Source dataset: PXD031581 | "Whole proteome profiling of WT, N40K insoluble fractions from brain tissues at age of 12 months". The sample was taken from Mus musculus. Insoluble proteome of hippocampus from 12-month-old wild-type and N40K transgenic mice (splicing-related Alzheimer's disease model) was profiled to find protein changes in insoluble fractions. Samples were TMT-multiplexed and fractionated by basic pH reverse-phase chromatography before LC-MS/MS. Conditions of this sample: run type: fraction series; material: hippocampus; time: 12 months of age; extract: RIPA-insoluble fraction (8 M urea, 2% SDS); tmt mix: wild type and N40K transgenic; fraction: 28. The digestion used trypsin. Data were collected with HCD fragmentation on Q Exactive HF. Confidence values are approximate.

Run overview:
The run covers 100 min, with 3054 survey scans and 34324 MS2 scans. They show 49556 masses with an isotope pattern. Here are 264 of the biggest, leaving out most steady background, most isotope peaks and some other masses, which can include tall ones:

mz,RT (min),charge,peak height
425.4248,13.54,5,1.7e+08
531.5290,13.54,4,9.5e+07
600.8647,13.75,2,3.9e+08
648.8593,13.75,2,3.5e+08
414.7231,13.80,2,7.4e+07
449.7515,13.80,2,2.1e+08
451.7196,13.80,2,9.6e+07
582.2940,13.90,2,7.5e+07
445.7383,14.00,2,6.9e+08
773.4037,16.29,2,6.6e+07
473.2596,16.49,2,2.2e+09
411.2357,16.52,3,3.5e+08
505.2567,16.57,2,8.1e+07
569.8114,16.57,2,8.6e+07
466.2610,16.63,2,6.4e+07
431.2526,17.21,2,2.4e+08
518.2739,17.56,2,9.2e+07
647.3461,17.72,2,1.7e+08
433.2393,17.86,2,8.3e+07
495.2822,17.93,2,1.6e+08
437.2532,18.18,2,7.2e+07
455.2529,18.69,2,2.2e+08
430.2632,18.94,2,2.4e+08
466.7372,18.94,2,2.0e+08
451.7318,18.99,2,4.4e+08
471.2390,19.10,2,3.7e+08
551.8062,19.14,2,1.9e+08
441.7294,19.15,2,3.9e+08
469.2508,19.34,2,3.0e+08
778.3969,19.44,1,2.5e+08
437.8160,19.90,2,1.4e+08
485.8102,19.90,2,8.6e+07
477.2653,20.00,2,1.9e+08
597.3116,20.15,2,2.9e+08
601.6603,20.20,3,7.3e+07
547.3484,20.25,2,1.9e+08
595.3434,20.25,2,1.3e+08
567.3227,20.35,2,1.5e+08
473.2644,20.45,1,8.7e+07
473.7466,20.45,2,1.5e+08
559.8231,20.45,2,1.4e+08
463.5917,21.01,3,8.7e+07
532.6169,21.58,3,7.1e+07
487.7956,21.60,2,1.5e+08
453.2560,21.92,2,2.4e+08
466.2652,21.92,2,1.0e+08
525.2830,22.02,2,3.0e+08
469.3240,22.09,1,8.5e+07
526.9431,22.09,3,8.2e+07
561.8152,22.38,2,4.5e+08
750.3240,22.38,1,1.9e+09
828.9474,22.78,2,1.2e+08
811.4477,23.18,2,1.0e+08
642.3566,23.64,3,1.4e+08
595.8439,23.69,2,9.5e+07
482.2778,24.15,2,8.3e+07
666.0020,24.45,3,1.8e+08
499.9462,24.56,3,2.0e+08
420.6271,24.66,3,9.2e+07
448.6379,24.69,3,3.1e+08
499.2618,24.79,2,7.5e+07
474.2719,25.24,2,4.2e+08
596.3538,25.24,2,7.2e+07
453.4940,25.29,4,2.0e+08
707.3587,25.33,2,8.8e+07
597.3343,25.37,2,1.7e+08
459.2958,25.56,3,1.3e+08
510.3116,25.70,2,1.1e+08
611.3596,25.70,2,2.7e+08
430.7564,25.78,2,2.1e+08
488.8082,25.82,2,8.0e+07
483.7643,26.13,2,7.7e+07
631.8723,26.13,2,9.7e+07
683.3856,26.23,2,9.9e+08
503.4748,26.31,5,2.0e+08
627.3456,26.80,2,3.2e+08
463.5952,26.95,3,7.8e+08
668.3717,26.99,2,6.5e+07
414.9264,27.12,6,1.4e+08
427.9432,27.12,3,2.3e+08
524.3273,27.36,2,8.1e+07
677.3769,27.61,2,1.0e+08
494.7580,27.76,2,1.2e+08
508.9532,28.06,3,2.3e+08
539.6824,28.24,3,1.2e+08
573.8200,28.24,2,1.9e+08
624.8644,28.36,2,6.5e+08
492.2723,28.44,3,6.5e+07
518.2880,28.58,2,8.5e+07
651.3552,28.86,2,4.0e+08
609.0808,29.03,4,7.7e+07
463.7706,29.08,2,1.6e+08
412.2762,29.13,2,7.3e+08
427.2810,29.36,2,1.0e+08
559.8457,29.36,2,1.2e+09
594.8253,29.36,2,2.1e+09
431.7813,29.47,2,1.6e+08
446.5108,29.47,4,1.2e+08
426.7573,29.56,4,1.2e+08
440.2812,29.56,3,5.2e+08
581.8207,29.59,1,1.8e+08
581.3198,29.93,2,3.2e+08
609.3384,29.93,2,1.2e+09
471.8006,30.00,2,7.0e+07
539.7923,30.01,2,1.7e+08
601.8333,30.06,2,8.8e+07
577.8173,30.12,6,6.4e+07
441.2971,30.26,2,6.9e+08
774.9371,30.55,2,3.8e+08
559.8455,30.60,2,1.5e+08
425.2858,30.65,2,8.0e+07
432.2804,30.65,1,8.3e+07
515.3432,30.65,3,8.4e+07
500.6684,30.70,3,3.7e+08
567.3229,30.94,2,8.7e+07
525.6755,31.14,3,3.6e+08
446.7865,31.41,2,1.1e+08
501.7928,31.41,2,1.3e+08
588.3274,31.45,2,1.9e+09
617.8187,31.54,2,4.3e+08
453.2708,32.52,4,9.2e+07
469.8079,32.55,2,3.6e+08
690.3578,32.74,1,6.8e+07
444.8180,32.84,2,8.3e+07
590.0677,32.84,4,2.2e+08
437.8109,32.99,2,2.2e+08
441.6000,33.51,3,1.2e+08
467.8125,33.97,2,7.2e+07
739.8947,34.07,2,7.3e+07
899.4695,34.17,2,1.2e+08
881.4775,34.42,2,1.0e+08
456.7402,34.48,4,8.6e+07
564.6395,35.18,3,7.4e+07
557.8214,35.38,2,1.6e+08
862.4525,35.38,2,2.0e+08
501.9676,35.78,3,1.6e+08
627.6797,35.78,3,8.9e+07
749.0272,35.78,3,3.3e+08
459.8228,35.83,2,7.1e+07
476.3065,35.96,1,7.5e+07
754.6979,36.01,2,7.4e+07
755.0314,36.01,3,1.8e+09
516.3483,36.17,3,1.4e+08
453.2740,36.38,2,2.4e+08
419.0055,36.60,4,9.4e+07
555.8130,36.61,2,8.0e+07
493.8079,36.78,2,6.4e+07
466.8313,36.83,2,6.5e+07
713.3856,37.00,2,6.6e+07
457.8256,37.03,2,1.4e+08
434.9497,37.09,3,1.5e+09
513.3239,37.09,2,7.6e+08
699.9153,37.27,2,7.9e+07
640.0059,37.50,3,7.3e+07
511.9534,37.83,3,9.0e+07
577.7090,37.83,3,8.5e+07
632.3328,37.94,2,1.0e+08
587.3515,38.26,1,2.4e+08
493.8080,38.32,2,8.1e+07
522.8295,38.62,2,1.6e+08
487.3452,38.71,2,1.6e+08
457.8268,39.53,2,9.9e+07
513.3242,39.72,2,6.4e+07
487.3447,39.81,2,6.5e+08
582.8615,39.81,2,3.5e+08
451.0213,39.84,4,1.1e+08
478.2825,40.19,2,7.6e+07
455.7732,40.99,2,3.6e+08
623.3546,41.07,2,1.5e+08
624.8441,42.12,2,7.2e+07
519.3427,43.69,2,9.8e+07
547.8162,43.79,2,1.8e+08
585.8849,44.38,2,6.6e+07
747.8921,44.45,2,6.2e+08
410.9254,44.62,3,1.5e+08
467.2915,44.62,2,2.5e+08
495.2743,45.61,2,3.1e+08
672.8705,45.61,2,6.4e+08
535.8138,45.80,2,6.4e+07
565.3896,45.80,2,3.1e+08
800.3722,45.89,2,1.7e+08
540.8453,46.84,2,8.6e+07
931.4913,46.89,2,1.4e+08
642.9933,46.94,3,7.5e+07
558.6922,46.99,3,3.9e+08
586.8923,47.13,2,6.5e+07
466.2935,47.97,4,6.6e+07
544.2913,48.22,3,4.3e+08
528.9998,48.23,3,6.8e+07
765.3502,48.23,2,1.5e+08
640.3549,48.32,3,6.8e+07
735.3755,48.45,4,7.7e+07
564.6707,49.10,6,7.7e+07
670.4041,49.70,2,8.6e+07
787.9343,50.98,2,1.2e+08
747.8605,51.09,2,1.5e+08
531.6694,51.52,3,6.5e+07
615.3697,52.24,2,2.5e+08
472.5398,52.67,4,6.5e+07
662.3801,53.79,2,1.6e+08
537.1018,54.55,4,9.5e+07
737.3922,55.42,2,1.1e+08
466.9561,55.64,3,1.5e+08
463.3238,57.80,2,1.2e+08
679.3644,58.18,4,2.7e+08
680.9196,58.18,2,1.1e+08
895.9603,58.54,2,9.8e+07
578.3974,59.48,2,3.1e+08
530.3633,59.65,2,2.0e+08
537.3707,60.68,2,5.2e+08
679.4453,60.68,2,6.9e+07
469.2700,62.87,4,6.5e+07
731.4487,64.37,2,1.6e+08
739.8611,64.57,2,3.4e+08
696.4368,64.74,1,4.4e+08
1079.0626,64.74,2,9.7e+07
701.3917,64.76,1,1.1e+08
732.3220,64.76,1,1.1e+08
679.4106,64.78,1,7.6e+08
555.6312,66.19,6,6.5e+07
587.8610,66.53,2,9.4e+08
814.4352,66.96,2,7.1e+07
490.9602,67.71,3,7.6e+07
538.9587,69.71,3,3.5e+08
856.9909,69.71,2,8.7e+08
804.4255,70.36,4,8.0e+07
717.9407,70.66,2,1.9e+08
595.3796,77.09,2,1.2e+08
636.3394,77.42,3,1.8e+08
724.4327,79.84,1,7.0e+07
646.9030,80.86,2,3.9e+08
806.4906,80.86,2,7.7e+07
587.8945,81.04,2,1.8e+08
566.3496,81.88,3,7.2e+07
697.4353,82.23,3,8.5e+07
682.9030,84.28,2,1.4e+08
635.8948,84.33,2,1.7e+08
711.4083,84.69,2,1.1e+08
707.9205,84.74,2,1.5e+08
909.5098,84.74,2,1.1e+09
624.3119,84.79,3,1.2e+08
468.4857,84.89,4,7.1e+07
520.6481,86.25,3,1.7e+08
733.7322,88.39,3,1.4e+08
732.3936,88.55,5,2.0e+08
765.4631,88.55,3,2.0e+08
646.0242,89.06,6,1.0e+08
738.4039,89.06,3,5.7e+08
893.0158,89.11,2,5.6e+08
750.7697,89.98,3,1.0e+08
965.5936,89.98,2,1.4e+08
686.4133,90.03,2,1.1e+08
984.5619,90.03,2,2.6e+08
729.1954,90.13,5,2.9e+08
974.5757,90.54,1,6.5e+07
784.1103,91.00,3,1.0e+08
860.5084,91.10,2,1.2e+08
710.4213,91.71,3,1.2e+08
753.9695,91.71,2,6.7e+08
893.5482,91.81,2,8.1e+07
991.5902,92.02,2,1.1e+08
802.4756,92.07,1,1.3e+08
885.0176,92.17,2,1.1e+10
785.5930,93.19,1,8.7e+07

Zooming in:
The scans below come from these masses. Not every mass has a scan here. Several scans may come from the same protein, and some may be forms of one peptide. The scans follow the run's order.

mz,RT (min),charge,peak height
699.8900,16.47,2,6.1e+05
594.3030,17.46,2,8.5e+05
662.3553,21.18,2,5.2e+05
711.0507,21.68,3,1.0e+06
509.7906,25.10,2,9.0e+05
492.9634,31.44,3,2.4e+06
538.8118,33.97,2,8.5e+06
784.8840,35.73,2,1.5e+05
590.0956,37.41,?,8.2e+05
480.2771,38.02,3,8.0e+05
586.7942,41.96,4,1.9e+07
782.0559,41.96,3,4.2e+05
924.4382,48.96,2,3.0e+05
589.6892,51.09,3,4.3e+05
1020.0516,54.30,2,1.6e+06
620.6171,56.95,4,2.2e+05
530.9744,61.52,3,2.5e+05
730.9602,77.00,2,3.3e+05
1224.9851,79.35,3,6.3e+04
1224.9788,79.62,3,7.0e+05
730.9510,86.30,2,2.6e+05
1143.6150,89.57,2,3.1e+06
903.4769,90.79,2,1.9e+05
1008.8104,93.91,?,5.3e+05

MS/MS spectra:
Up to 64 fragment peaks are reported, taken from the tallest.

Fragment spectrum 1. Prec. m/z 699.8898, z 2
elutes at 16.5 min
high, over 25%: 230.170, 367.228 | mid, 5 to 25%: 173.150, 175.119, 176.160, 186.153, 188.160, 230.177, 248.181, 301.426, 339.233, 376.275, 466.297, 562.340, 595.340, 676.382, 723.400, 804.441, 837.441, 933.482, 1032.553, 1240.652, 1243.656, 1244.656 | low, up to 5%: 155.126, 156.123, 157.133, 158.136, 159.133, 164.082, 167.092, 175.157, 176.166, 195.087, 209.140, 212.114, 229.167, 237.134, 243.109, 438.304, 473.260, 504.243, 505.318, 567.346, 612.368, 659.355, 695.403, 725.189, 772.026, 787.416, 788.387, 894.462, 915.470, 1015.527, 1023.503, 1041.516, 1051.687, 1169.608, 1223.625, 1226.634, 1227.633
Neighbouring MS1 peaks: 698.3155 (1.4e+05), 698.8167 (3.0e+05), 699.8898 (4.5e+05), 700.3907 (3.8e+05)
Marked peaks: [(376.275, "y_1 +K(tmt)"), (505.318, "y_2 +E"), (562.340, "y_3 +G"), (676.382, "y_4 +N"), (804.441, "y_5 +Q"), (933.482, "y_6 +E"), (1032.553, "y_7 +V"), (367.228, "b_1 +(tmt)-H"), (466.297, "b_2 +V"), (595.340, "b_3 +E"), (723.400, "b_4 +Q"), (837.441, "b_5 +N"), (894.462, "b_6 +G"), (1023.503, "b_7 +E"), (659.355, "y_4-NH3"), (787.416, "y_5-NH3"), (915.470, "y_6-H2O"), (1015.527, "y_7-NH3"), (339.233, "a_1"), (438.304, "a_2"), (567.346, "a_3"), (695.403, "a_4"), (243.109, "int QN"), (230.170, "intact tag")]
Candidate: (tmt)-HVEQNGEK(tmt)
Reliability: very strong
Competing matches: none found

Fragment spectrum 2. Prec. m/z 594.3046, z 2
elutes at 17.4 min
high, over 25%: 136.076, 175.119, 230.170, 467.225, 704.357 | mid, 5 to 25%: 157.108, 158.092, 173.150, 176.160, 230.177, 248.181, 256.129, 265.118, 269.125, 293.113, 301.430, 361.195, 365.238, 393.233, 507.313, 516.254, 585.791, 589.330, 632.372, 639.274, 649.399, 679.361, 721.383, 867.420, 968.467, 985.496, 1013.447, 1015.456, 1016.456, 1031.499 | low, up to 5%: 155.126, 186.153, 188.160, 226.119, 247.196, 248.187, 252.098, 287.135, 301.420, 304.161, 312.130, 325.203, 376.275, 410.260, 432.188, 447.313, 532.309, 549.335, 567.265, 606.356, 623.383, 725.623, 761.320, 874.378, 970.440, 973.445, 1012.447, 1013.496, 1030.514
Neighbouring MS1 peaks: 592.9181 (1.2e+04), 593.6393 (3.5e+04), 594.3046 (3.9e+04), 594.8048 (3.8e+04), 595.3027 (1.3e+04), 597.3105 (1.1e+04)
Marked peaks: [(175.119, "y_1 +R"), (304.161, "y_2 +E"), (467.225, "y_3 +Y"), (639.274, "y_5 +GD"), (393.233, "b_1 +(tmt)-Y"), (549.335, "b_2 +R"), (606.356, "b_3 +G"), (721.383, "b_4 +D"), (361.195, "b_4²⁺"), (1013.496, "b_6 +YE"), (157.108, "y_1-H2O"), (158.092, "y_1-NH3"), (287.135, "y_2-NH3"), (532.309, "b_2-NH3"), (589.330, "b_3-NH3"), (704.357, "b_4-NH3"), (867.420, "b_5-NH3"), (365.238, "a_1"), (985.496, "a_6"), (585.791, "p-NH3²⁺"), (265.118, "int YE-CO"), (293.113, "int YE"), (136.076, "immonium Y"), (230.170, "intact tag")]
Candidate: (tmt)-YRGDYER
Reliability: very strong
Competing matches: none found

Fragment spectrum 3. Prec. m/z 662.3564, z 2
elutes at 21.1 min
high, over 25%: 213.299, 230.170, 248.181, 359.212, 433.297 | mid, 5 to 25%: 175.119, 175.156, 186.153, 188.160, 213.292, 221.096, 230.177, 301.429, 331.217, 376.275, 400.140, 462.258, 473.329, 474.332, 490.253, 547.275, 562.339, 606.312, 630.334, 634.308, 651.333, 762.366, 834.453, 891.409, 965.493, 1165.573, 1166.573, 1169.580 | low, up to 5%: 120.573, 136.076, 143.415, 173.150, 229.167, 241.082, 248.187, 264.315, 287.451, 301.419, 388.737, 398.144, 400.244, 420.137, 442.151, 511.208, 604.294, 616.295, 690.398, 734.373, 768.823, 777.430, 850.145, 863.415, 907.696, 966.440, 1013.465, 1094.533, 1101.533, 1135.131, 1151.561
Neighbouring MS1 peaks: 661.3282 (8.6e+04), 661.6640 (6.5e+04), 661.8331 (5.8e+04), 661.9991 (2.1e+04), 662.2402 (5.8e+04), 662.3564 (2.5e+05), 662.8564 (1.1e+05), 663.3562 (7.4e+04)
Marked peaks: [(376.275, "y_1 +K(tmt)"), (433.297, "y_2 +G"), (562.339, "y_3 +E"), (690.398, "y_4 +Q"), (777.430, "y_5 +S"), (834.453, "y_6 +G"), (965.493, "y_7 +M"), (359.212, "b_1 +(tmt)-E"), (490.253, "b_2 +M"), (547.275, "b_3 +G"), (634.308, "b_4 +S"), (762.366, "b_5 +Q"), (891.409, "b_6 +E"), (616.295, "b_4-H2O"), (331.217, "a_1"), (462.258, "a_2"), (606.312, "a_4"), (734.373, "a_5"), (863.415, "a_6"), (230.170, "intact tag")]
Candidate: (tmt)-EMGSQEGK(tmt)
Reliability: very strong
Competing matches: none found

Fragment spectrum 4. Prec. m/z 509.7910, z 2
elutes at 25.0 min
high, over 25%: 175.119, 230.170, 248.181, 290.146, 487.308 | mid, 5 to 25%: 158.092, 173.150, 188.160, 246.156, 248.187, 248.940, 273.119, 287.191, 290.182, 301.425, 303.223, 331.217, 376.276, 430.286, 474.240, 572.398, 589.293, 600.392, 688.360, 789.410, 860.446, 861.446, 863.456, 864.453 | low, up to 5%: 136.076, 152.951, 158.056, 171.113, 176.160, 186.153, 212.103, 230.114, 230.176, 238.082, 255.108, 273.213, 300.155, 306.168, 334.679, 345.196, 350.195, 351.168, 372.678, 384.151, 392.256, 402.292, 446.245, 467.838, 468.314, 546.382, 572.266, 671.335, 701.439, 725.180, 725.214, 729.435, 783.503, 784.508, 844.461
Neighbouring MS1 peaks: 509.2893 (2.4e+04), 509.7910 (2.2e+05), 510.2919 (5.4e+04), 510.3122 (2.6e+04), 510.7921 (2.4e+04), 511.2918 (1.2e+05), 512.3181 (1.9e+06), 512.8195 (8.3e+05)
Marked peaks: [(175.119, "y_1 +R"), (290.146, "y_2 +D"), (589.293, "y_5 +GLE"), (688.360, "y_6 +V"), (331.217, "b_1 +(tmt)-T"), (430.286, "b_2 +V"), (487.308, "b_3 +G"), (600.392, "b_4 +L"), (729.435, "b_5 +E"), (844.461, "b_6 +D"), (158.092, "y_1-NH3"), (273.119, "y_2-NH3"), (572.266, "y_5-NH3"), (671.335, "y_6-NH3"), (303.223, "a_1"), (402.292, "a_2"), (572.398, "a_4"), (701.439, "a_5"), (171.113, "int GL"), (300.155, "int GLE"), (230.170, "intact tag")]
Candidate: (tmt)-TVGLEDR
Reliability: very strong
Competing matches: none found

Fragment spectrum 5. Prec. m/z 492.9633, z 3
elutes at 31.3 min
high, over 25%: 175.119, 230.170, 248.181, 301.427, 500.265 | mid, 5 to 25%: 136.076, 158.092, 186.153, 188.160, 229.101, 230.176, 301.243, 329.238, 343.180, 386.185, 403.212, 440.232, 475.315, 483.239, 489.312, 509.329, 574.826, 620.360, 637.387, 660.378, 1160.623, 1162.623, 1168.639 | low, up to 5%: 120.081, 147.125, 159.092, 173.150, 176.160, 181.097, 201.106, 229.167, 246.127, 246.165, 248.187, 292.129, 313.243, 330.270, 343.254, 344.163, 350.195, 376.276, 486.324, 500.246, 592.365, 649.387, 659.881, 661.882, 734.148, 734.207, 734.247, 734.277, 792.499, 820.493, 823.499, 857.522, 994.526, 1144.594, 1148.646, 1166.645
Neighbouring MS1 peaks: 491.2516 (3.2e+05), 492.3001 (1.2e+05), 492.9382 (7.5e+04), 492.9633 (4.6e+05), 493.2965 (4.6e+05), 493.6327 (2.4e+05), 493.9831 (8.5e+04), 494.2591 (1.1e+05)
Marked peaks: [(175.119, "y_1 +R"), (403.212, "y_3 +PM"), (500.265, "y_4 +P"), (857.522, "y_5 +K(tmt)"), (1148.646, "y_7 +YQ"), (574.826, "y_7²⁺"), (329.238, "b_1 +(tmt)-V"), (620.360, "b_3 +YQ"), (489.312, "b_4²⁺ +K(tmt)"), (158.092, "y_1-NH3"), (386.185, "y_3-NH3"), (483.239, "y_4-NH3"), (301.243, "a_1"), (592.365, "a_3"), (649.387, "int YQK(tmt)"), (136.076, "immonium Y"), (230.170, "intact tag")]
Candidate: (tmt)-VYQK(tmt)PPMR
Reliability: very strong
Competing matches: none found

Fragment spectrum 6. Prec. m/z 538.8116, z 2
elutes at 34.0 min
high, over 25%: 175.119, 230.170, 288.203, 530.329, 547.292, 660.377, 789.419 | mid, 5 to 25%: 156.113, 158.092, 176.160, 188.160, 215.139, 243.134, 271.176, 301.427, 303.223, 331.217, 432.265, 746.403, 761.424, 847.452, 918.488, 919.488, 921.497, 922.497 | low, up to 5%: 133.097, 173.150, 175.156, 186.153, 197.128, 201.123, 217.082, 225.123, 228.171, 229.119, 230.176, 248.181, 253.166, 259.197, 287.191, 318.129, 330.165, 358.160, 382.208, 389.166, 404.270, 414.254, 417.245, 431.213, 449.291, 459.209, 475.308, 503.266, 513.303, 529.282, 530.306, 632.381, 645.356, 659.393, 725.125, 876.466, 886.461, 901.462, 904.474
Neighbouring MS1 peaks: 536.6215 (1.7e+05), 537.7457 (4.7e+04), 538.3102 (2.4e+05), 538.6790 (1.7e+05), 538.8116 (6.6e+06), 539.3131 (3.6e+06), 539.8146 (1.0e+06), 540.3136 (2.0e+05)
Marked peaks: [(175.119, "y_1 +R"), (288.203, "y_2 +I"), (417.245, "y_3 +E"), (530.329, "y_4 +L"), (645.356, "y_5 +D"), (746.403, "y_6 +T"), (331.217, "b_1 +(tmt)-T"), (432.265, "b_2 +T"), (547.292, "b_3 +D"), (660.377, "b_4 +L"), (789.419, "b_5 +E"), (158.092, "y_1-NH3"), (271.176, "y_2-NH3"), (513.303, "y_4-NH3"), (414.254, "b_2-H2O"), (529.282, "b_3-H2O"), (303.223, "a_1"), (404.270, "a_2"), (632.381, "a_4"), (761.424, "a_5"), (201.123, "int DL-CO"), (215.139, "int LE-CO"), (217.082, "int TD"), (225.123, "int LE-H2O"), (229.119, "int DL"), (243.134, "int LE"), (330.165, "int TDL"), (358.160, "int DLE"), (459.209, "int TDLE"), (230.170, "intact tag")]
Candidate: (tmt)-TTDLEIR
Reliability: very strong
Competing matches: none found

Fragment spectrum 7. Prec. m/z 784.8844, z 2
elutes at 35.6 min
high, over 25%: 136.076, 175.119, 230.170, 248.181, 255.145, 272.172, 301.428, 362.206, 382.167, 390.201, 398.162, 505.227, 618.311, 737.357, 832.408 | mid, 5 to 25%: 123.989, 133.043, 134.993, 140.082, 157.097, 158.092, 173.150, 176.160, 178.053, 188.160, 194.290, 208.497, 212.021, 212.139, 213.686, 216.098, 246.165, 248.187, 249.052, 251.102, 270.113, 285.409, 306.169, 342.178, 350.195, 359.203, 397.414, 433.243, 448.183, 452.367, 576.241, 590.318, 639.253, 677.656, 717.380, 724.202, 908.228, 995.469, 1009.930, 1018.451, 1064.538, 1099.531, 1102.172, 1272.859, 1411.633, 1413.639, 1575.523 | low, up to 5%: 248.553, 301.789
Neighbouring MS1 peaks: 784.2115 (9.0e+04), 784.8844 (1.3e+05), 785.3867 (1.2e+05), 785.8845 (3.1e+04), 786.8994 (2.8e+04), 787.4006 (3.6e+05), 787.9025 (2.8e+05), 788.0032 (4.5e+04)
Marked peaks: [(175.119, "y_1 +R"), (272.172, "y_2 +P"), (359.203, "y_3 +S"), (737.357, "y_6 +YSQ"), (1064.538, "y_9 +IVD"), (390.201, "b_1 +(tmt)-C(cam)"), (505.227, "b_2 +D"), (618.311, "b_3 +I"), (717.380, "b_4 +V"), (832.408, "b_5 +D"), (995.469, "b_6 +Y"), (158.092, "y_1-NH3"), (255.145, "y_2-NH3"), (342.178, "y_3-NH3"), (362.206, "a_1"), (590.318, "a_3"), (216.098, "int SQ"), (251.102, "int YS"), (133.043, "immonium C(cam)"), (136.076, "immonium Y"), (230.170, "intact tag")]
Candidate: (tmt)-C(cam)DIVDYSQSPR
Reliability: very strong
Competing matches: none found

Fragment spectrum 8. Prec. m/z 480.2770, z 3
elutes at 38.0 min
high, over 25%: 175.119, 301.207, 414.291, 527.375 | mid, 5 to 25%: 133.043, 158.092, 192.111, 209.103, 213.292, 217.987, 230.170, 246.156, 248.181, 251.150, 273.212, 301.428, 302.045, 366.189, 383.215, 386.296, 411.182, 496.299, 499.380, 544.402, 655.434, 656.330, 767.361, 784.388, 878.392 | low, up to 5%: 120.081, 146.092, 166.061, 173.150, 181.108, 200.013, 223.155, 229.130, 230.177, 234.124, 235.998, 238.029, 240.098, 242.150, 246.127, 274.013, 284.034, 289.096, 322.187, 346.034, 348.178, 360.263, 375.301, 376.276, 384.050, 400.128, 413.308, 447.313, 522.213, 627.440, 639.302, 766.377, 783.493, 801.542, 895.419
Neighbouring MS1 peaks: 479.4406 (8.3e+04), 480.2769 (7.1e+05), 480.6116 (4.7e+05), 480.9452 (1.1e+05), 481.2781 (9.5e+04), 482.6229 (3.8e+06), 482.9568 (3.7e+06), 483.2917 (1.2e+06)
Marked peaks: [(175.119, "y_1 +R"), (246.156, "y_2 +A"), (383.215, "y_3 +H"), (192.111, "y_3²⁺"), (496.299, "y_4 +L"), (656.330, "y_5 +C(cam)"), (784.388, "y_6 +Q"), (301.207, "b_1 +(tmt)-A"), (414.291, "b_2 +L"), (527.375, "b_3 +L"), (655.434, "b_4 +Q"), (783.493, "b_5 +Q"), (158.092, "y_1-NH3"), (229.130, "y_2-NH3"), (366.189, "y_3-NH3"), (639.302, "y_5-NH3"), (767.361, "y_6-NH3"), (895.419, "y_7-NH3"), (273.212, "a_1"), (386.296, "a_2"), (499.380, "a_3"), (627.440, "a_4"), (181.108, "int HA-CO"), (209.103, "int HA"), (223.155, "int LH-CO"), (242.150, "int LQ"), (251.150, "int LH"), (289.096, "int QC(cam)"), (322.187, "int LHA"), (411.182, "int C(cam)LH"), (133.043, "immonium C(cam)"), (230.170, "intact tag")]
Candidate: (tmt)-ALLQQC(cam)LHAR
Reliability: very strong
Competing matches: none found

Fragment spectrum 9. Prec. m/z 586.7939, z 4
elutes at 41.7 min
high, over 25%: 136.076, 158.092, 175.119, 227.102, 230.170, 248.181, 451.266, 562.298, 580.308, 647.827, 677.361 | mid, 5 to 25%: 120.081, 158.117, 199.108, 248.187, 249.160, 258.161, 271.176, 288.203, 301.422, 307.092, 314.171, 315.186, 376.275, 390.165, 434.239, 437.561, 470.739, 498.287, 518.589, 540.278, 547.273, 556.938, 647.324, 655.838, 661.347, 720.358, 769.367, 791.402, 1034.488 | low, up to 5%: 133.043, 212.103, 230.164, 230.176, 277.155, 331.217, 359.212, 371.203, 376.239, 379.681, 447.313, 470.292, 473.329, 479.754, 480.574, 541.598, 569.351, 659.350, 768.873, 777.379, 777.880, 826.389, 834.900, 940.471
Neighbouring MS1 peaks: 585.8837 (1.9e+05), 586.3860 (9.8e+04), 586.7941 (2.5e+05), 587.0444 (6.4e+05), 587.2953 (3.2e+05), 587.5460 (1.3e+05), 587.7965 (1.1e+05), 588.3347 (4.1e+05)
Marked peaks: [(175.119, "y_1 +R"), (288.203, "y_2 +L"), (451.266, "y_3 +Y"), (580.308, "y_4 +E"), (677.361, "y_5 +P"), (791.402, "y_6 +N"), (1034.488, "y_8 +EN"), (359.212, "b_1 +(tmt)-E"), (258.161, "b_2²⁺ +R"), (940.471, "b_5 +YFD"), (470.739, "b_5²⁺"), (655.838, "b_8²⁺ +RVD"), (437.561, "b_8³⁺"), (720.358, "b_9²⁺ +E"), (480.574, "b_9³⁺"), (777.379, "b_10²⁺ +N"), (518.589, "b_10³⁺"), (158.092, "y_1-NH3"), (271.176, "y_2-NH3"), (434.239, "y_3-NH3"), (562.298, "y_4-H2O"), (659.350, "y_5-H2O"), (498.287, "b_2-NH3"), (661.347, "b_3-NH3"), (540.278, "b_6-NH3²⁺"), (647.324, "b_8-NH3²⁺"), (768.873, "b_10-NH3²⁺"), (331.217, "a_1"), (199.108, "int PE-CO"), (212.103, "int NP"), (227.102, "int PE"), (249.160, "int YL-CO"), (277.155, "int YL"), (371.203, "int DRV"), (390.165, "int PEY"), (120.081, "immonium F"), (136.076, "immonium Y"), (230.170, "intact tag"), (647.827, "b_8-NH3²⁺ 13C"), (777.880, "b_10²⁺ 13C")]
Candidate: (tmt)-ERYFDRVDENNPEYLR
Reliability: very strong
Competing matches: none found

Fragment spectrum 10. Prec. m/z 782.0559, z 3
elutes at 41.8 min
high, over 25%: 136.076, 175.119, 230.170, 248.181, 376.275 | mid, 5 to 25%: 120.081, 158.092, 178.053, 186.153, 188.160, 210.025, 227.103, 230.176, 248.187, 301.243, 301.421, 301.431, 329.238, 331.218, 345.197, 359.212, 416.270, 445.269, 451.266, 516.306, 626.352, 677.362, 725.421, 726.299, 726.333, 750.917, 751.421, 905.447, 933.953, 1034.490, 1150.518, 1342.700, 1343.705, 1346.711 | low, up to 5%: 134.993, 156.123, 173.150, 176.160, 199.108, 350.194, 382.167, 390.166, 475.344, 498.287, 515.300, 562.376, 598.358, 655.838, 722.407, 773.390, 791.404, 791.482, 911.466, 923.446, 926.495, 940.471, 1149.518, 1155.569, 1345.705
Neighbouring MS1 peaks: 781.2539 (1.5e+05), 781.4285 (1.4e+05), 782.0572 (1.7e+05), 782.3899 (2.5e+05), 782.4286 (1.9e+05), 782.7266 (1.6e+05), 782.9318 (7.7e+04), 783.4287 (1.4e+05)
Same neutral mass as scan 9, in a different charge state and at about the same time. The peaks in common include that scan's b_1, b_5, b_8²⁺, y_1, y_3, y_5, y_6 and y_8.
Marked peaks: [(175.119, "y_1 +R"), (451.266, "y_3 +YL"), (677.362, "y_5 +PE"), (791.404, "y_6 +N"), (905.447, "y_7 +N"), (1034.490, "y_8 +E"), (1149.518, "y_9 +D"), (359.212, "b_1 +(tmt)-E"), (940.471, "b_5"), (655.838, "b_8²⁺ +RVD"), (158.092, "y_1-NH3"), (773.390, "y_6-H2O"), (498.287, "b_2-NH3"), (923.446, "b_5-NH3"), (331.218, "a_1"), (390.166, "int PEY"), (120.081, "immonium F"), (136.076, "immonium Y"), (230.170, "intact tag"), (1150.518, "y_9 13C")]
Candidate: (tmt)-ERYFDRVDENNPEYLR
Reliability: very strong
Competing matches: none found

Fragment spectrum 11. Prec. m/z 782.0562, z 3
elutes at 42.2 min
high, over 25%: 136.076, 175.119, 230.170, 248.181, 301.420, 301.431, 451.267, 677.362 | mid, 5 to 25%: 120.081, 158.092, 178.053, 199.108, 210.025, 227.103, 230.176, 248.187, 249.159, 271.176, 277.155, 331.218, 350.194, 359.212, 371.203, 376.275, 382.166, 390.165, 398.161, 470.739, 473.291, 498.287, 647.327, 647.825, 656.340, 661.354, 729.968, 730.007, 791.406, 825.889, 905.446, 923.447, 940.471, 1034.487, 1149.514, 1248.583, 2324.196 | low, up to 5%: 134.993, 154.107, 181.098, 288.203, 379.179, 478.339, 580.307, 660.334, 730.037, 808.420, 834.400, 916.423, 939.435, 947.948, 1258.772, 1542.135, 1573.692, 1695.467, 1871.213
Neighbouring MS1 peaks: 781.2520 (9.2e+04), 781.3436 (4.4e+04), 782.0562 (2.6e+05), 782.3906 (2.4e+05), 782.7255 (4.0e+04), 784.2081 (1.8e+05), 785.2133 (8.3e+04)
Same neutral mass as scan 9, in a different charge state and at about the same time. Recurring here: scan 9's b_5²⁺, y_1, y_2, y_3, y_4, y_5, y_6 and y_8.
Marked peaks: [(175.119, "y_1 +R"), (288.203, "y_2 +L"), (451.267, "y_3 +Y"), (580.307, "y_4 +E"), (677.362, "y_5 +P"), (791.406, "y_6 +N"), (905.446, "y_7 +N"), (1034.487, "y_8 +E"), (1149.514, "y_9 +D"), (1248.583, "y_10 +V"), (359.212, "b_1 +(tmt)-E"), (940.471, "b_5"), (470.739, "b_5²⁺"), (834.400, "b_11²⁺"), (158.092, "y_1-NH3"), (271.176, "y_2-NH3"), (660.334, "y_5-NH3"), (498.287, "b_2-NH3"), (661.354, "b_3-NH3"), (808.420, "b_4-NH3"), (923.447, "b_5-NH3"), (647.327, "b_8-NH3²⁺"), (825.889, "b_11-NH3²⁺"), (331.218, "a_1"), (199.108, "int PE-CO"), (227.103, "int PE"), (249.159, "int YL-CO"), (277.155, "int YL"), (371.203, "int DRV"), (390.165, "int PEY"), (120.081, "immonium F"), (136.076, "immonium Y"), (230.170, "intact tag")]
Candidate: (tmt)-ERYFDRVDENNPEYLR
Reliability: very strong
Competing matches: none found

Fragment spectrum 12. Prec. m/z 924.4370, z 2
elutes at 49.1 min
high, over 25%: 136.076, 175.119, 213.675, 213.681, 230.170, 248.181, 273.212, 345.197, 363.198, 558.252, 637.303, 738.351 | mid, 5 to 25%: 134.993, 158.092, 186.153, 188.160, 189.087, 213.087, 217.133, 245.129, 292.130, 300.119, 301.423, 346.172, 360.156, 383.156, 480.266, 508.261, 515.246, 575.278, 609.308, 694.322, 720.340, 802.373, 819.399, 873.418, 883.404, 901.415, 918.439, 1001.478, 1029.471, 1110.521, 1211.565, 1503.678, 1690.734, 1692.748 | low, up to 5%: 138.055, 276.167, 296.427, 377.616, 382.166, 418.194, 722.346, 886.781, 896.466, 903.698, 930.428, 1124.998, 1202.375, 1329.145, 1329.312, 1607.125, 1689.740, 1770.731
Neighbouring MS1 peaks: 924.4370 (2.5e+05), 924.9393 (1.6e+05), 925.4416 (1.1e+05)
Marked peaks: [(175.119, "y_1 +R"), (276.167, "y_2 +T"), (363.198, "y_3 +S"), (575.278, "y_5 +PN(deam)"), (722.346, "y_6 +F"), (819.399, "y_7 +P"), (1110.521, "y_9 +YQ"), (1211.565, "y_10 +T"), (1503.678, "y_12 +YE"), (345.197, "b_1 +(tmt)-D"), (508.261, "b_2 +Y"), (637.303, "b_3 +E"), (738.351, "b_4 +T"), (901.415, "b_5 +Y"), (1029.471, "b_6 +Q"), (158.092, "y_1-NH3"), (346.172, "y_3-NH3"), (558.252, "y_5-NH3"), (802.373, "y_7-NH3"), (930.428, "y_8-NH3"), (720.340, "b_4-H2O"), (883.404, "b_5-H2O"), (480.266, "a_2"), (609.308, "a_3"), (873.418, "a_5"), (1001.478, "a_6"), (189.087, "int ST"), (213.087, "int PN(deam)"), (217.133, "int PF-CO"), (245.129, "int PF"), (292.130, "int YQ"), (300.119, "int PN(deam)S"), (360.156, "int FPN(deam)"), (136.076, "immonium Y"), (230.170, "intact tag")]
Candidate: (tmt)-DYETYQPFPN(deam)STR
Reliability: very strong
Competing matches: none found

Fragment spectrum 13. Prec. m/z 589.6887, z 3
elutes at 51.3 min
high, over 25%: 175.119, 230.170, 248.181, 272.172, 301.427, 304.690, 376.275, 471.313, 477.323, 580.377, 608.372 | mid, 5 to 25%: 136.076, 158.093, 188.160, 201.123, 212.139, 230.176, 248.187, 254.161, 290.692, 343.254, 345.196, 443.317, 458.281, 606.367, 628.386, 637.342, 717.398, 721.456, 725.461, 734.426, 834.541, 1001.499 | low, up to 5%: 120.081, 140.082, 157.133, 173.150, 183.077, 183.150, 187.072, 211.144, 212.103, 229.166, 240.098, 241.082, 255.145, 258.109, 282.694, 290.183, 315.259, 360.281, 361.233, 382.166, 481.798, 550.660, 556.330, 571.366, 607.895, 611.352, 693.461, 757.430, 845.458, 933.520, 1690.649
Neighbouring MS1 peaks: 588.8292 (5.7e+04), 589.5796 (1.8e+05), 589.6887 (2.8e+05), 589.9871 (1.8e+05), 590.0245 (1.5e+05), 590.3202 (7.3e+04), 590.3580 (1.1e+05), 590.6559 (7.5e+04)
Marked peaks: [(376.275, "y_1 +K(tmt)"), (477.323, "y_2 +T"), (606.367, "y_3 +E"), (734.426, "y_4 +Q"), (933.520, "y_6 +AQ"), (343.254, "b_1 +(tmt)-L"), (471.313, "b_2 +Q"), (608.372, "b_3 +H"), (304.690, "b_3²⁺"), (721.456, "b_4 +L"), (361.233, "b_4²⁺"), (834.541, "b_5 +L"), (717.398, "y_4-NH3"), (845.458, "y_5-NH3"), (315.259, "a_1"), (443.317, "a_2"), (580.377, "a_3"), (693.461, "a_4"), (240.098, "int QE-H2O"), (258.109, "int QE"), (230.170, "intact tag")]
Candidate: (tmt)-LQHLLAQQETK(tmt)
Reliability: very strong
Competing matches: none found

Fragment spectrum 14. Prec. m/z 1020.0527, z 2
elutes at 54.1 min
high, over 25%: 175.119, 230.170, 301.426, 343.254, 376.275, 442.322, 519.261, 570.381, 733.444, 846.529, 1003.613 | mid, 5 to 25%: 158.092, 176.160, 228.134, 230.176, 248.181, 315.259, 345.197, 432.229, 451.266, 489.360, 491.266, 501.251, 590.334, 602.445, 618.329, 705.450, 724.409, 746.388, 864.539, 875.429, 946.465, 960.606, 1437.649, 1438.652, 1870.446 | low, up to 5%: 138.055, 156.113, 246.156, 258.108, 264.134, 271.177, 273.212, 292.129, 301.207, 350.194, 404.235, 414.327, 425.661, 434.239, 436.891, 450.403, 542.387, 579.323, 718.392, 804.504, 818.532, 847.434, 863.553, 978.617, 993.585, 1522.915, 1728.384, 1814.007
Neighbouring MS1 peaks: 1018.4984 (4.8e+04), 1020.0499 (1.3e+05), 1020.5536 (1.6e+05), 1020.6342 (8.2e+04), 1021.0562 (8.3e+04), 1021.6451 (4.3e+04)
Marked peaks: [(376.275, "y_1 +K(tmt)"), (489.360, "y_2 +L"), (602.445, "y_3 +I"), (804.504, "y_5 +SD"), (345.197, "b_1 +(tmt)-D"), (432.229, "b_2 +S"), (519.261, "b_3 +S"), (618.329, "b_4 +V"), (746.388, "b_5 +Q"), (875.429, "b_6 +E"), (946.465, "b_7 +A"), (1437.649, "b_12"), (501.251, "b_3-H2O"), (404.235, "a_2"), (491.266, "a_3"), (590.334, "a_4"), (718.392, "a_5"), (847.434, "a_6"), (230.170, "intact tag"), (1438.652, "b_12 13C")]
Candidate: (tmt)-DSSVQEATSTSDILK(tmt)
Reliability: very strong
Competing matches: none found

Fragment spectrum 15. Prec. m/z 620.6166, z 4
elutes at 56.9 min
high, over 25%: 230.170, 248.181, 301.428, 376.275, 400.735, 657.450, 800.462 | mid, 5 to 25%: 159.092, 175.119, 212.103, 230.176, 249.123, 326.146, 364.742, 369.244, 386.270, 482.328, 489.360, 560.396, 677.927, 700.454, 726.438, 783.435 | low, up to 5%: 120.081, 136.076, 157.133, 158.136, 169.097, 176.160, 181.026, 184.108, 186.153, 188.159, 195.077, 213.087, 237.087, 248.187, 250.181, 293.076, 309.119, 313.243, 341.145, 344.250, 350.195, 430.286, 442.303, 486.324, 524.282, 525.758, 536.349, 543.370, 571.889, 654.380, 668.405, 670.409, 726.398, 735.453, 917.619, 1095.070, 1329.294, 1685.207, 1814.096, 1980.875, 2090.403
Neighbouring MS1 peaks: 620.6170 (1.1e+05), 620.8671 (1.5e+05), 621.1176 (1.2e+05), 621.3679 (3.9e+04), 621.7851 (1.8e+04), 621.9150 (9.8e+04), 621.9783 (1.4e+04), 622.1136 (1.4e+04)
Marked peaks: [(376.275, "y_1 +K(tmt)"), (489.360, "y_2 +L"), (560.396, "y_3 +A"), (657.450, "y_4 +P"), (571.889, "y_6²⁺ +QK(tmt)"), (677.927, "y_8²⁺ +PD"), (386.270, "b_1 +(tmt)-R"), (250.181, "b_2²⁺ +L"), (800.462, "b_4 +WD"), (400.735, "b_4²⁺"), (543.370, "y_3-NH3"), (726.438, "y_9-NH3²⁺"), (482.328, "b_2-NH3"), (668.405, "b_3-NH3"), (783.435, "b_4-NH3"), (326.146, "int PNN"), (341.145, "int PDQ"), (159.092, "immonium W"), (230.170, "intact tag")]
Candidate: (tmt)-RLWDPNNPDQK(tmt)PALK(tmt)
Reliability: very strong
Competing matches: none found

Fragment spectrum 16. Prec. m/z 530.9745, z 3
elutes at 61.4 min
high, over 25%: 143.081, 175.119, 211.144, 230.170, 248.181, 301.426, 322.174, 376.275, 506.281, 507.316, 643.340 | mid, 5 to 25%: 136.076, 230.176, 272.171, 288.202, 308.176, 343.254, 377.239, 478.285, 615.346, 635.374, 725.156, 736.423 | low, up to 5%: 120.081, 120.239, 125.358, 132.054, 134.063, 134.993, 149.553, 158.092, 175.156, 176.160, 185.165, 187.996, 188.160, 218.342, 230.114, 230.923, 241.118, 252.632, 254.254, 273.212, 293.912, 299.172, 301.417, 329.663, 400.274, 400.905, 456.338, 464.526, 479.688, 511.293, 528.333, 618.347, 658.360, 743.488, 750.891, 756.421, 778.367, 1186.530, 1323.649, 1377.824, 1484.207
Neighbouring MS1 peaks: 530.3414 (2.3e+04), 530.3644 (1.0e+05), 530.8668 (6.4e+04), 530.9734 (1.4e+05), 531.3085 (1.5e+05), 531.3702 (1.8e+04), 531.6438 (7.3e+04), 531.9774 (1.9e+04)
Marked peaks: [(376.275, "y_1 +K(tmt)"), (507.316, "y_2 +M"), (635.374, "y_3 +Q"), (736.423, "y_4 +T"), (377.239, "b_1 +(tmt)-F"), (506.281, "b_2 +E"), (643.340, "b_3 +H"), (322.174, "b_3²⁺"), (756.421, "b_4 +L"), (618.347, "y_3-NH3"), (478.285, "a_2"), (615.346, "a_3"), (120.081, "immonium F"), (230.170, "intact tag")]
Candidate: (tmt)-FEHLVTQMK(tmt)
Reliability: very strong
Competing matches: none found

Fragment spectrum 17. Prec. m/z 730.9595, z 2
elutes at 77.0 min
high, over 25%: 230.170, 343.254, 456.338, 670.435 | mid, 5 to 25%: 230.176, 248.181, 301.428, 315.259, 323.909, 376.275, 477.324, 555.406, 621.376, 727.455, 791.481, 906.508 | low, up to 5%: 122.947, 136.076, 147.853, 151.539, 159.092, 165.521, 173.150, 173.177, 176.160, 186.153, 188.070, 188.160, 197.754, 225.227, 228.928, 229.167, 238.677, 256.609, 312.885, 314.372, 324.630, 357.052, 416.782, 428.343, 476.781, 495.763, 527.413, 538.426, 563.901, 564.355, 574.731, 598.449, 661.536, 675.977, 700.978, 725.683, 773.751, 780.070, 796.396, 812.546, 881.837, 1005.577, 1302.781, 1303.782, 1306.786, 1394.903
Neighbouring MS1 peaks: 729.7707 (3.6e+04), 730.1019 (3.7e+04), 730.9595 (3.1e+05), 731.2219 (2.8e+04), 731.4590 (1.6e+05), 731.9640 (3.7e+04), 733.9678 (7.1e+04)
Marked peaks: [(376.275, "y_1 +K(tmt)"), (477.324, "y_2 +T"), (564.355, "y_3 +S"), (621.376, "y_4 +G"), (791.481, "y_6 +GL"), (906.508, "y_7 +D"), (1005.577, "y_8 +V"), (343.254, "b_1 +(tmt)-L"), (456.338, "b_2 +L"), (555.406, "b_3 +V"), (670.435, "b_4 +D"), (727.455, "b_5 +G"), (315.259, "a_1"), (428.343, "a_2"), (527.413, "a_3"), (230.170, "intact tag")]
Candidate: (tmt)-LLVDGLGSTK(tmt)
Reliability: very strong
Competing matches: none found

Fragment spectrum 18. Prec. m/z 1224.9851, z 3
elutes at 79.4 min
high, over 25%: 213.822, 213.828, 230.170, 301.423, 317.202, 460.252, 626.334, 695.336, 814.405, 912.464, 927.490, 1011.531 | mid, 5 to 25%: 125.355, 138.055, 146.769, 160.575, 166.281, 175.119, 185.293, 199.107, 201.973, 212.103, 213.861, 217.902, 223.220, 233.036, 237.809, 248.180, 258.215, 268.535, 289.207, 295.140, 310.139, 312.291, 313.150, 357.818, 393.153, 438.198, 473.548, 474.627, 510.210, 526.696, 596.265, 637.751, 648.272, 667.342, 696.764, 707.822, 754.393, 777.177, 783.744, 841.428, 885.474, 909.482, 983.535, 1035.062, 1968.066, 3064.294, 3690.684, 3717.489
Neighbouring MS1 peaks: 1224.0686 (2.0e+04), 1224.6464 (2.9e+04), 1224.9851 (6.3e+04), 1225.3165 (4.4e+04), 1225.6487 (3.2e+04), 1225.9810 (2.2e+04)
Marked peaks: [(175.119, "y_1 +R"), (460.252, "y_4 +PTS"), (814.405, "y_7 +PQE"), (927.490, "y_8 +L"), (317.202, "b_1 +(tmt)-S"), (626.334, "b_4 +PPD"), (754.393, "b_5 +Q"), (841.428, "b_6 +S"), (912.464, "b_7 +A"), (1011.531, "b_8 +V"), (909.482, "y_8-H2O"), (289.207, "a_1"), (983.535, "a_8"), (295.140, "int PNT-H2O"), (310.139, "int PPD"), (313.150, "int PNT"), (438.198, "int PPDQ"), (596.265, "int PPDQSA"), (230.170, "intact tag")]
Candidate: (tmt)-SPPDQSAVPNTPPSTPVK(tmt)LEEDLPQEPTSR at M+1
Reliability: strong
Competing matches: none found

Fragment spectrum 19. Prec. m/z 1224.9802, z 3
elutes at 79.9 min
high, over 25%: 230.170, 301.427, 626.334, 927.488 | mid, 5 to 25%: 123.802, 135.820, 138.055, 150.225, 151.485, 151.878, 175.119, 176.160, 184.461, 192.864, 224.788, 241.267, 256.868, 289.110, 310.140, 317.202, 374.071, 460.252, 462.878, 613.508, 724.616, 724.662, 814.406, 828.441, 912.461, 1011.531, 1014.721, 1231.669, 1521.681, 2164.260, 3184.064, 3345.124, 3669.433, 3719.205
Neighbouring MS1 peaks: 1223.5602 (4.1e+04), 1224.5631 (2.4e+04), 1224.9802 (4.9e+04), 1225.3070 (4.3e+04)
Marked peaks: [(175.119, "y_1 +R"), (460.252, "y_4 +PTS"), (814.406, "y_7 +PQE"), (927.488, "y_8 +L"), (317.202, "b_1 +(tmt)-S"), (626.334, "b_4 +PPD"), (912.461, "b_7 +QSA"), (1011.531, "b_8 +V"), (310.140, "int PPD"), (230.170, "intact tag")]
Candidate: (tmt)-SPPDQSAVPNTPPSTPVK(tmt)LEEDLPQEPTSR at M+1
Reliability: strong
Competing matches: none found

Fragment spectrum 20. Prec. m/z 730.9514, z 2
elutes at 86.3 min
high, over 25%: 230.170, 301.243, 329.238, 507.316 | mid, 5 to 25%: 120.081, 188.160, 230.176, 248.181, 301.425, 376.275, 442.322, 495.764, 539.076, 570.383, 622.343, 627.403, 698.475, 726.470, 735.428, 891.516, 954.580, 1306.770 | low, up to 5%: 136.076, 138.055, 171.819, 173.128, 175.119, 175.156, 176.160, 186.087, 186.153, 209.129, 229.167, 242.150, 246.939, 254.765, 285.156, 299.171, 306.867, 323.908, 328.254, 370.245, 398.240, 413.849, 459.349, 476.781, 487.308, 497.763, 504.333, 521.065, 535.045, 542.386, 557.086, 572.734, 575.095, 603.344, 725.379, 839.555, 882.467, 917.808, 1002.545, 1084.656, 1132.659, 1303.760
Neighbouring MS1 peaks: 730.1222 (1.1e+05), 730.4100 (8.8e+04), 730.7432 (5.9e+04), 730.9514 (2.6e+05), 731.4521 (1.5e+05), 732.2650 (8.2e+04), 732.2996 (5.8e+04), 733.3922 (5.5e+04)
Marked peaks: [(376.275, "y_1 +K(tmt)"), (507.316, "y_2 +M"), (622.343, "y_3 +D"), (735.428, "y_4 +I"), (891.516, "y_6 +GV"), (1132.659, "y_8 +LQ"), (329.238, "b_1 +(tmt)-V"), (442.322, "b_2 +L"), (570.383, "b_3 +Q"), (627.403, "b_4 +G"), (726.470, "b_5 +V"), (839.555, "b_6 +I"), (954.580, "b_7 +D"), (1002.545, "y_7-NH3"), (301.243, "a_1"), (542.386, "a_3"), (698.475, "a_5"), (186.087, "int QG"), (242.150, "int LQ"), (285.156, "int QGV"), (299.171, "int LQG"), (398.240, "int LQGV"), (230.170, "intact tag")]
Candidate: (tmt)-VLQGVIDMK(tmt)
Reliability: very strong
Competing matches: none found

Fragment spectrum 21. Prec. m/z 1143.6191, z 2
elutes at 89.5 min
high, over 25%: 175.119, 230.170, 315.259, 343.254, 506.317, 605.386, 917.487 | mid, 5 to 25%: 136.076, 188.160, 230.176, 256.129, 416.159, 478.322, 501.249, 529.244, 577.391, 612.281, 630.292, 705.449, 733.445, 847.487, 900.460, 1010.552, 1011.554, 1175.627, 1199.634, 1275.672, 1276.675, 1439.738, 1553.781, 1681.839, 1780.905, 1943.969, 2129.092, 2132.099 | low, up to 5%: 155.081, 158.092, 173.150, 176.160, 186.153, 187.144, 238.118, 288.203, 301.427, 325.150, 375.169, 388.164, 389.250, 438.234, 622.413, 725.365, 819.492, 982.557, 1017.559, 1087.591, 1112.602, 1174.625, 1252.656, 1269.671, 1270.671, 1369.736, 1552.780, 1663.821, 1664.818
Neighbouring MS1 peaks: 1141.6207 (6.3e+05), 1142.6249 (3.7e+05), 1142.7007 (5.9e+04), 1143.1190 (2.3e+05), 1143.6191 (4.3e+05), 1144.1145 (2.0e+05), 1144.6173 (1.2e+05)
Marked peaks: [(175.119, "y_1 +R"), (288.203, "y_2 +I"), (389.250, "y_3 +T"), (917.487, "y_8"), (1087.591, "y_10 +AV"), (1174.625, "y_11 +S"), (1275.672, "y_12 +T"), (1552.780, "y_14 +NY"), (343.254, "b_1 +(tmt)-L"), (506.317, "b_2 +Y"), (605.386, "b_3 +V"), (733.445, "b_4 +Q"), (847.487, "b_5 +N"), (1010.552, "b_6 +Y"), (1269.671, "b_9 +TSA"), (158.092, "y_1-NH3"), (900.460, "y_8-NH3"), (1663.821, "y_15-NH3"), (315.259, "a_1"), (478.322, "a_2"), (577.391, "a_3"), (705.449, "a_4"), (819.492, "a_5"), (982.557, "a_6"), (155.081, "int PG"), (238.118, "int PGT-H2O"), (256.129, "int PGT"), (375.169, "int TC(cam)L"), (416.159, "int PGTC(cam)"), (529.244, "int PGTC(cam)L"), (630.292, "int PGTC(cam)LT"), (136.076, "immonium Y"), (230.170, "intact tag"), (1011.554, "b_6 13C"), (1175.627, "y_11 13C"), (1270.671, "b_9 13C"), (1276.675, "y_12 13C"), (1553.781, "y_14 13C"), (1664.818, "y_15-NH3 13C")]
Candidate: (tmt)-LYVQNYTSAVPGTC(cam)LTIR at M+1
Reliability: very strong
Competing matches: none found

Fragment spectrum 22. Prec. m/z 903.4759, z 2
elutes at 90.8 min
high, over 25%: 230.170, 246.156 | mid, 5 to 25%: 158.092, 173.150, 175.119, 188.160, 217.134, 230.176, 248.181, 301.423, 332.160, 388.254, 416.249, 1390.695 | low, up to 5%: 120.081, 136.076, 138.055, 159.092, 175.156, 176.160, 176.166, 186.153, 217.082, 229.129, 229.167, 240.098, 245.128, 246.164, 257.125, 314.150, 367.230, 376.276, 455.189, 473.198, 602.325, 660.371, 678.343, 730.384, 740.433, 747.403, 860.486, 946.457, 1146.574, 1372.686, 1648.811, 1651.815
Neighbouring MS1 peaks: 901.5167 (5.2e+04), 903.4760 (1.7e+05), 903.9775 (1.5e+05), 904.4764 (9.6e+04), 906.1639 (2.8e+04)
Marked peaks: [(175.119, "y_1 +R"), (246.156, "y_2 +A"), (602.325, "y_5 +QLD"), (730.384, "y_6 +Q"), (946.457, "y_8 +SE"), (1146.574, "y_10 +SL"), (1390.695, "y_12 +PF"), (416.249, "b_1 +(tmt)-W"), (660.371, "b_3 +PF"), (747.403, "b_4 +S"), (860.486, "b_5 +L"), (158.092, "y_1-NH3"), (229.129, "y_2-NH3"), (1372.686, "y_12-H2O"), (388.254, "a_1"), (217.082, "int SE"), (217.134, "int PF-CO"), (245.128, "int PF"), (257.125, "int QQ"), (314.150, "int PFS-H2O"), (332.160, "int PFS"), (473.198, "int SEQQ"), (120.081, "immonium F"), (159.092, "immonium W"), (230.170, "intact tag")]
Candidate: (tmt)-WPFSLSEQQLDAR
Reliability: very strong
Competing matches: none found

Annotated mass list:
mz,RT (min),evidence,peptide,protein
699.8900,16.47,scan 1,(tmt)-HVEQNGEK(tmt),Snx27
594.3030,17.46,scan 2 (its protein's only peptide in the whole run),(tmt)-YRGDYER,Hnrnpul2 (rests on one peptide)
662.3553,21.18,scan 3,(tmt)-EMGSQEGK(tmt),Smg6
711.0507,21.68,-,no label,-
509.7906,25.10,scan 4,(tmt)-TVGLEDR,Smg6
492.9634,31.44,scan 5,(tmt)-VYQK(tmt)PPMR,Ctnnd2
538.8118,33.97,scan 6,(tmt)-TTDLEIR,Ctnnd2
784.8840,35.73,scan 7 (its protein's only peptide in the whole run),(tmt)-C(cam)DIVDYSQSPR,Elovl7 (rests on one peptide)
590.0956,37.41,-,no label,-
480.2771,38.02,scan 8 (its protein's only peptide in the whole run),(tmt)-ALLQQC(cam)LHAR,Dtd2 (rests on one peptide)
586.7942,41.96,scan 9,(tmt)-ERYFDRVDENNPEYLR,Add1
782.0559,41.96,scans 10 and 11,(tmt)-ERYFDRVDENNPEYLR,Add1
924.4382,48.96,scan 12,(tmt)-DYETYQPFPN(deam)STR,Ctnnd2
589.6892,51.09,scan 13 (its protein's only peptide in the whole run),(tmt)-LQHLLAQQETK(tmt),Kiaa1328 (rests on one peptide)
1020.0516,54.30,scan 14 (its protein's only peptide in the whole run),(tmt)-DSSVQEATSTSDILK(tmt),Srrm1 (rests on one peptide)
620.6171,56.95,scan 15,(tmt)-RLWDPNNPDQK(tmt)PALK(tmt),Smg6
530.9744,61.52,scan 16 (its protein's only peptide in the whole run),(tmt)-FEHLVTQMK(tmt),Gtpbp2 (rests on one peptide)
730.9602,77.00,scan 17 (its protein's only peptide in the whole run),(tmt)-LLVDGLGSTK(tmt),Ankrd50 (rests on one peptide)
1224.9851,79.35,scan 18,(tmt)-SPPDQSAVPNTPPSTPVK(tmt)LEEDLPQEPTSR at M+1,Add1
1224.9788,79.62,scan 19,(tmt)-SPPDQSAVPNTPPSTPVK(tmt)LEEDLPQEPTSR at M+1,Add1
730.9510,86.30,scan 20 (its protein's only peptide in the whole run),(tmt)-VLQGVIDMK(tmt),Armc8 (rests on one peptide)
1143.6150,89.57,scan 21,(tmt)-LYVQNYTSAVPGTC(cam)LTIR at M+1,Snx27
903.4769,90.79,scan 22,(tmt)-WPFSLSEQQLDAR,Snx27
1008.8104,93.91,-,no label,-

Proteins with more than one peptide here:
- Scans 1, 21 and 22: 3 peptides of Sorting nexin-27 (Snx27, Q3UHD6). These scans cover residues 170-177, 221-233 and 339-356 of its 539 residues.
- Scans 3, 4 and 15: 3 peptides of Telomerase-binding protein EST1A (Smg6, P61406). These scans cover residues 123-129, 453-467 and 1165-1172 of its 1418 residues.
- Scans 5, 6 and 12: 3 peptides of Catenin delta-2 (Ctnnd2, O35927). These scans cover residues 425-432, 645-651 and 1175-1187 of its 1247 residues.
- Scans 9, 10, 11, 18 and 19: 2 peptides of Alpha-adducin (Add1, Q9QYC0). These scans cover residues 22-37 and 600-629 of its 735 residues.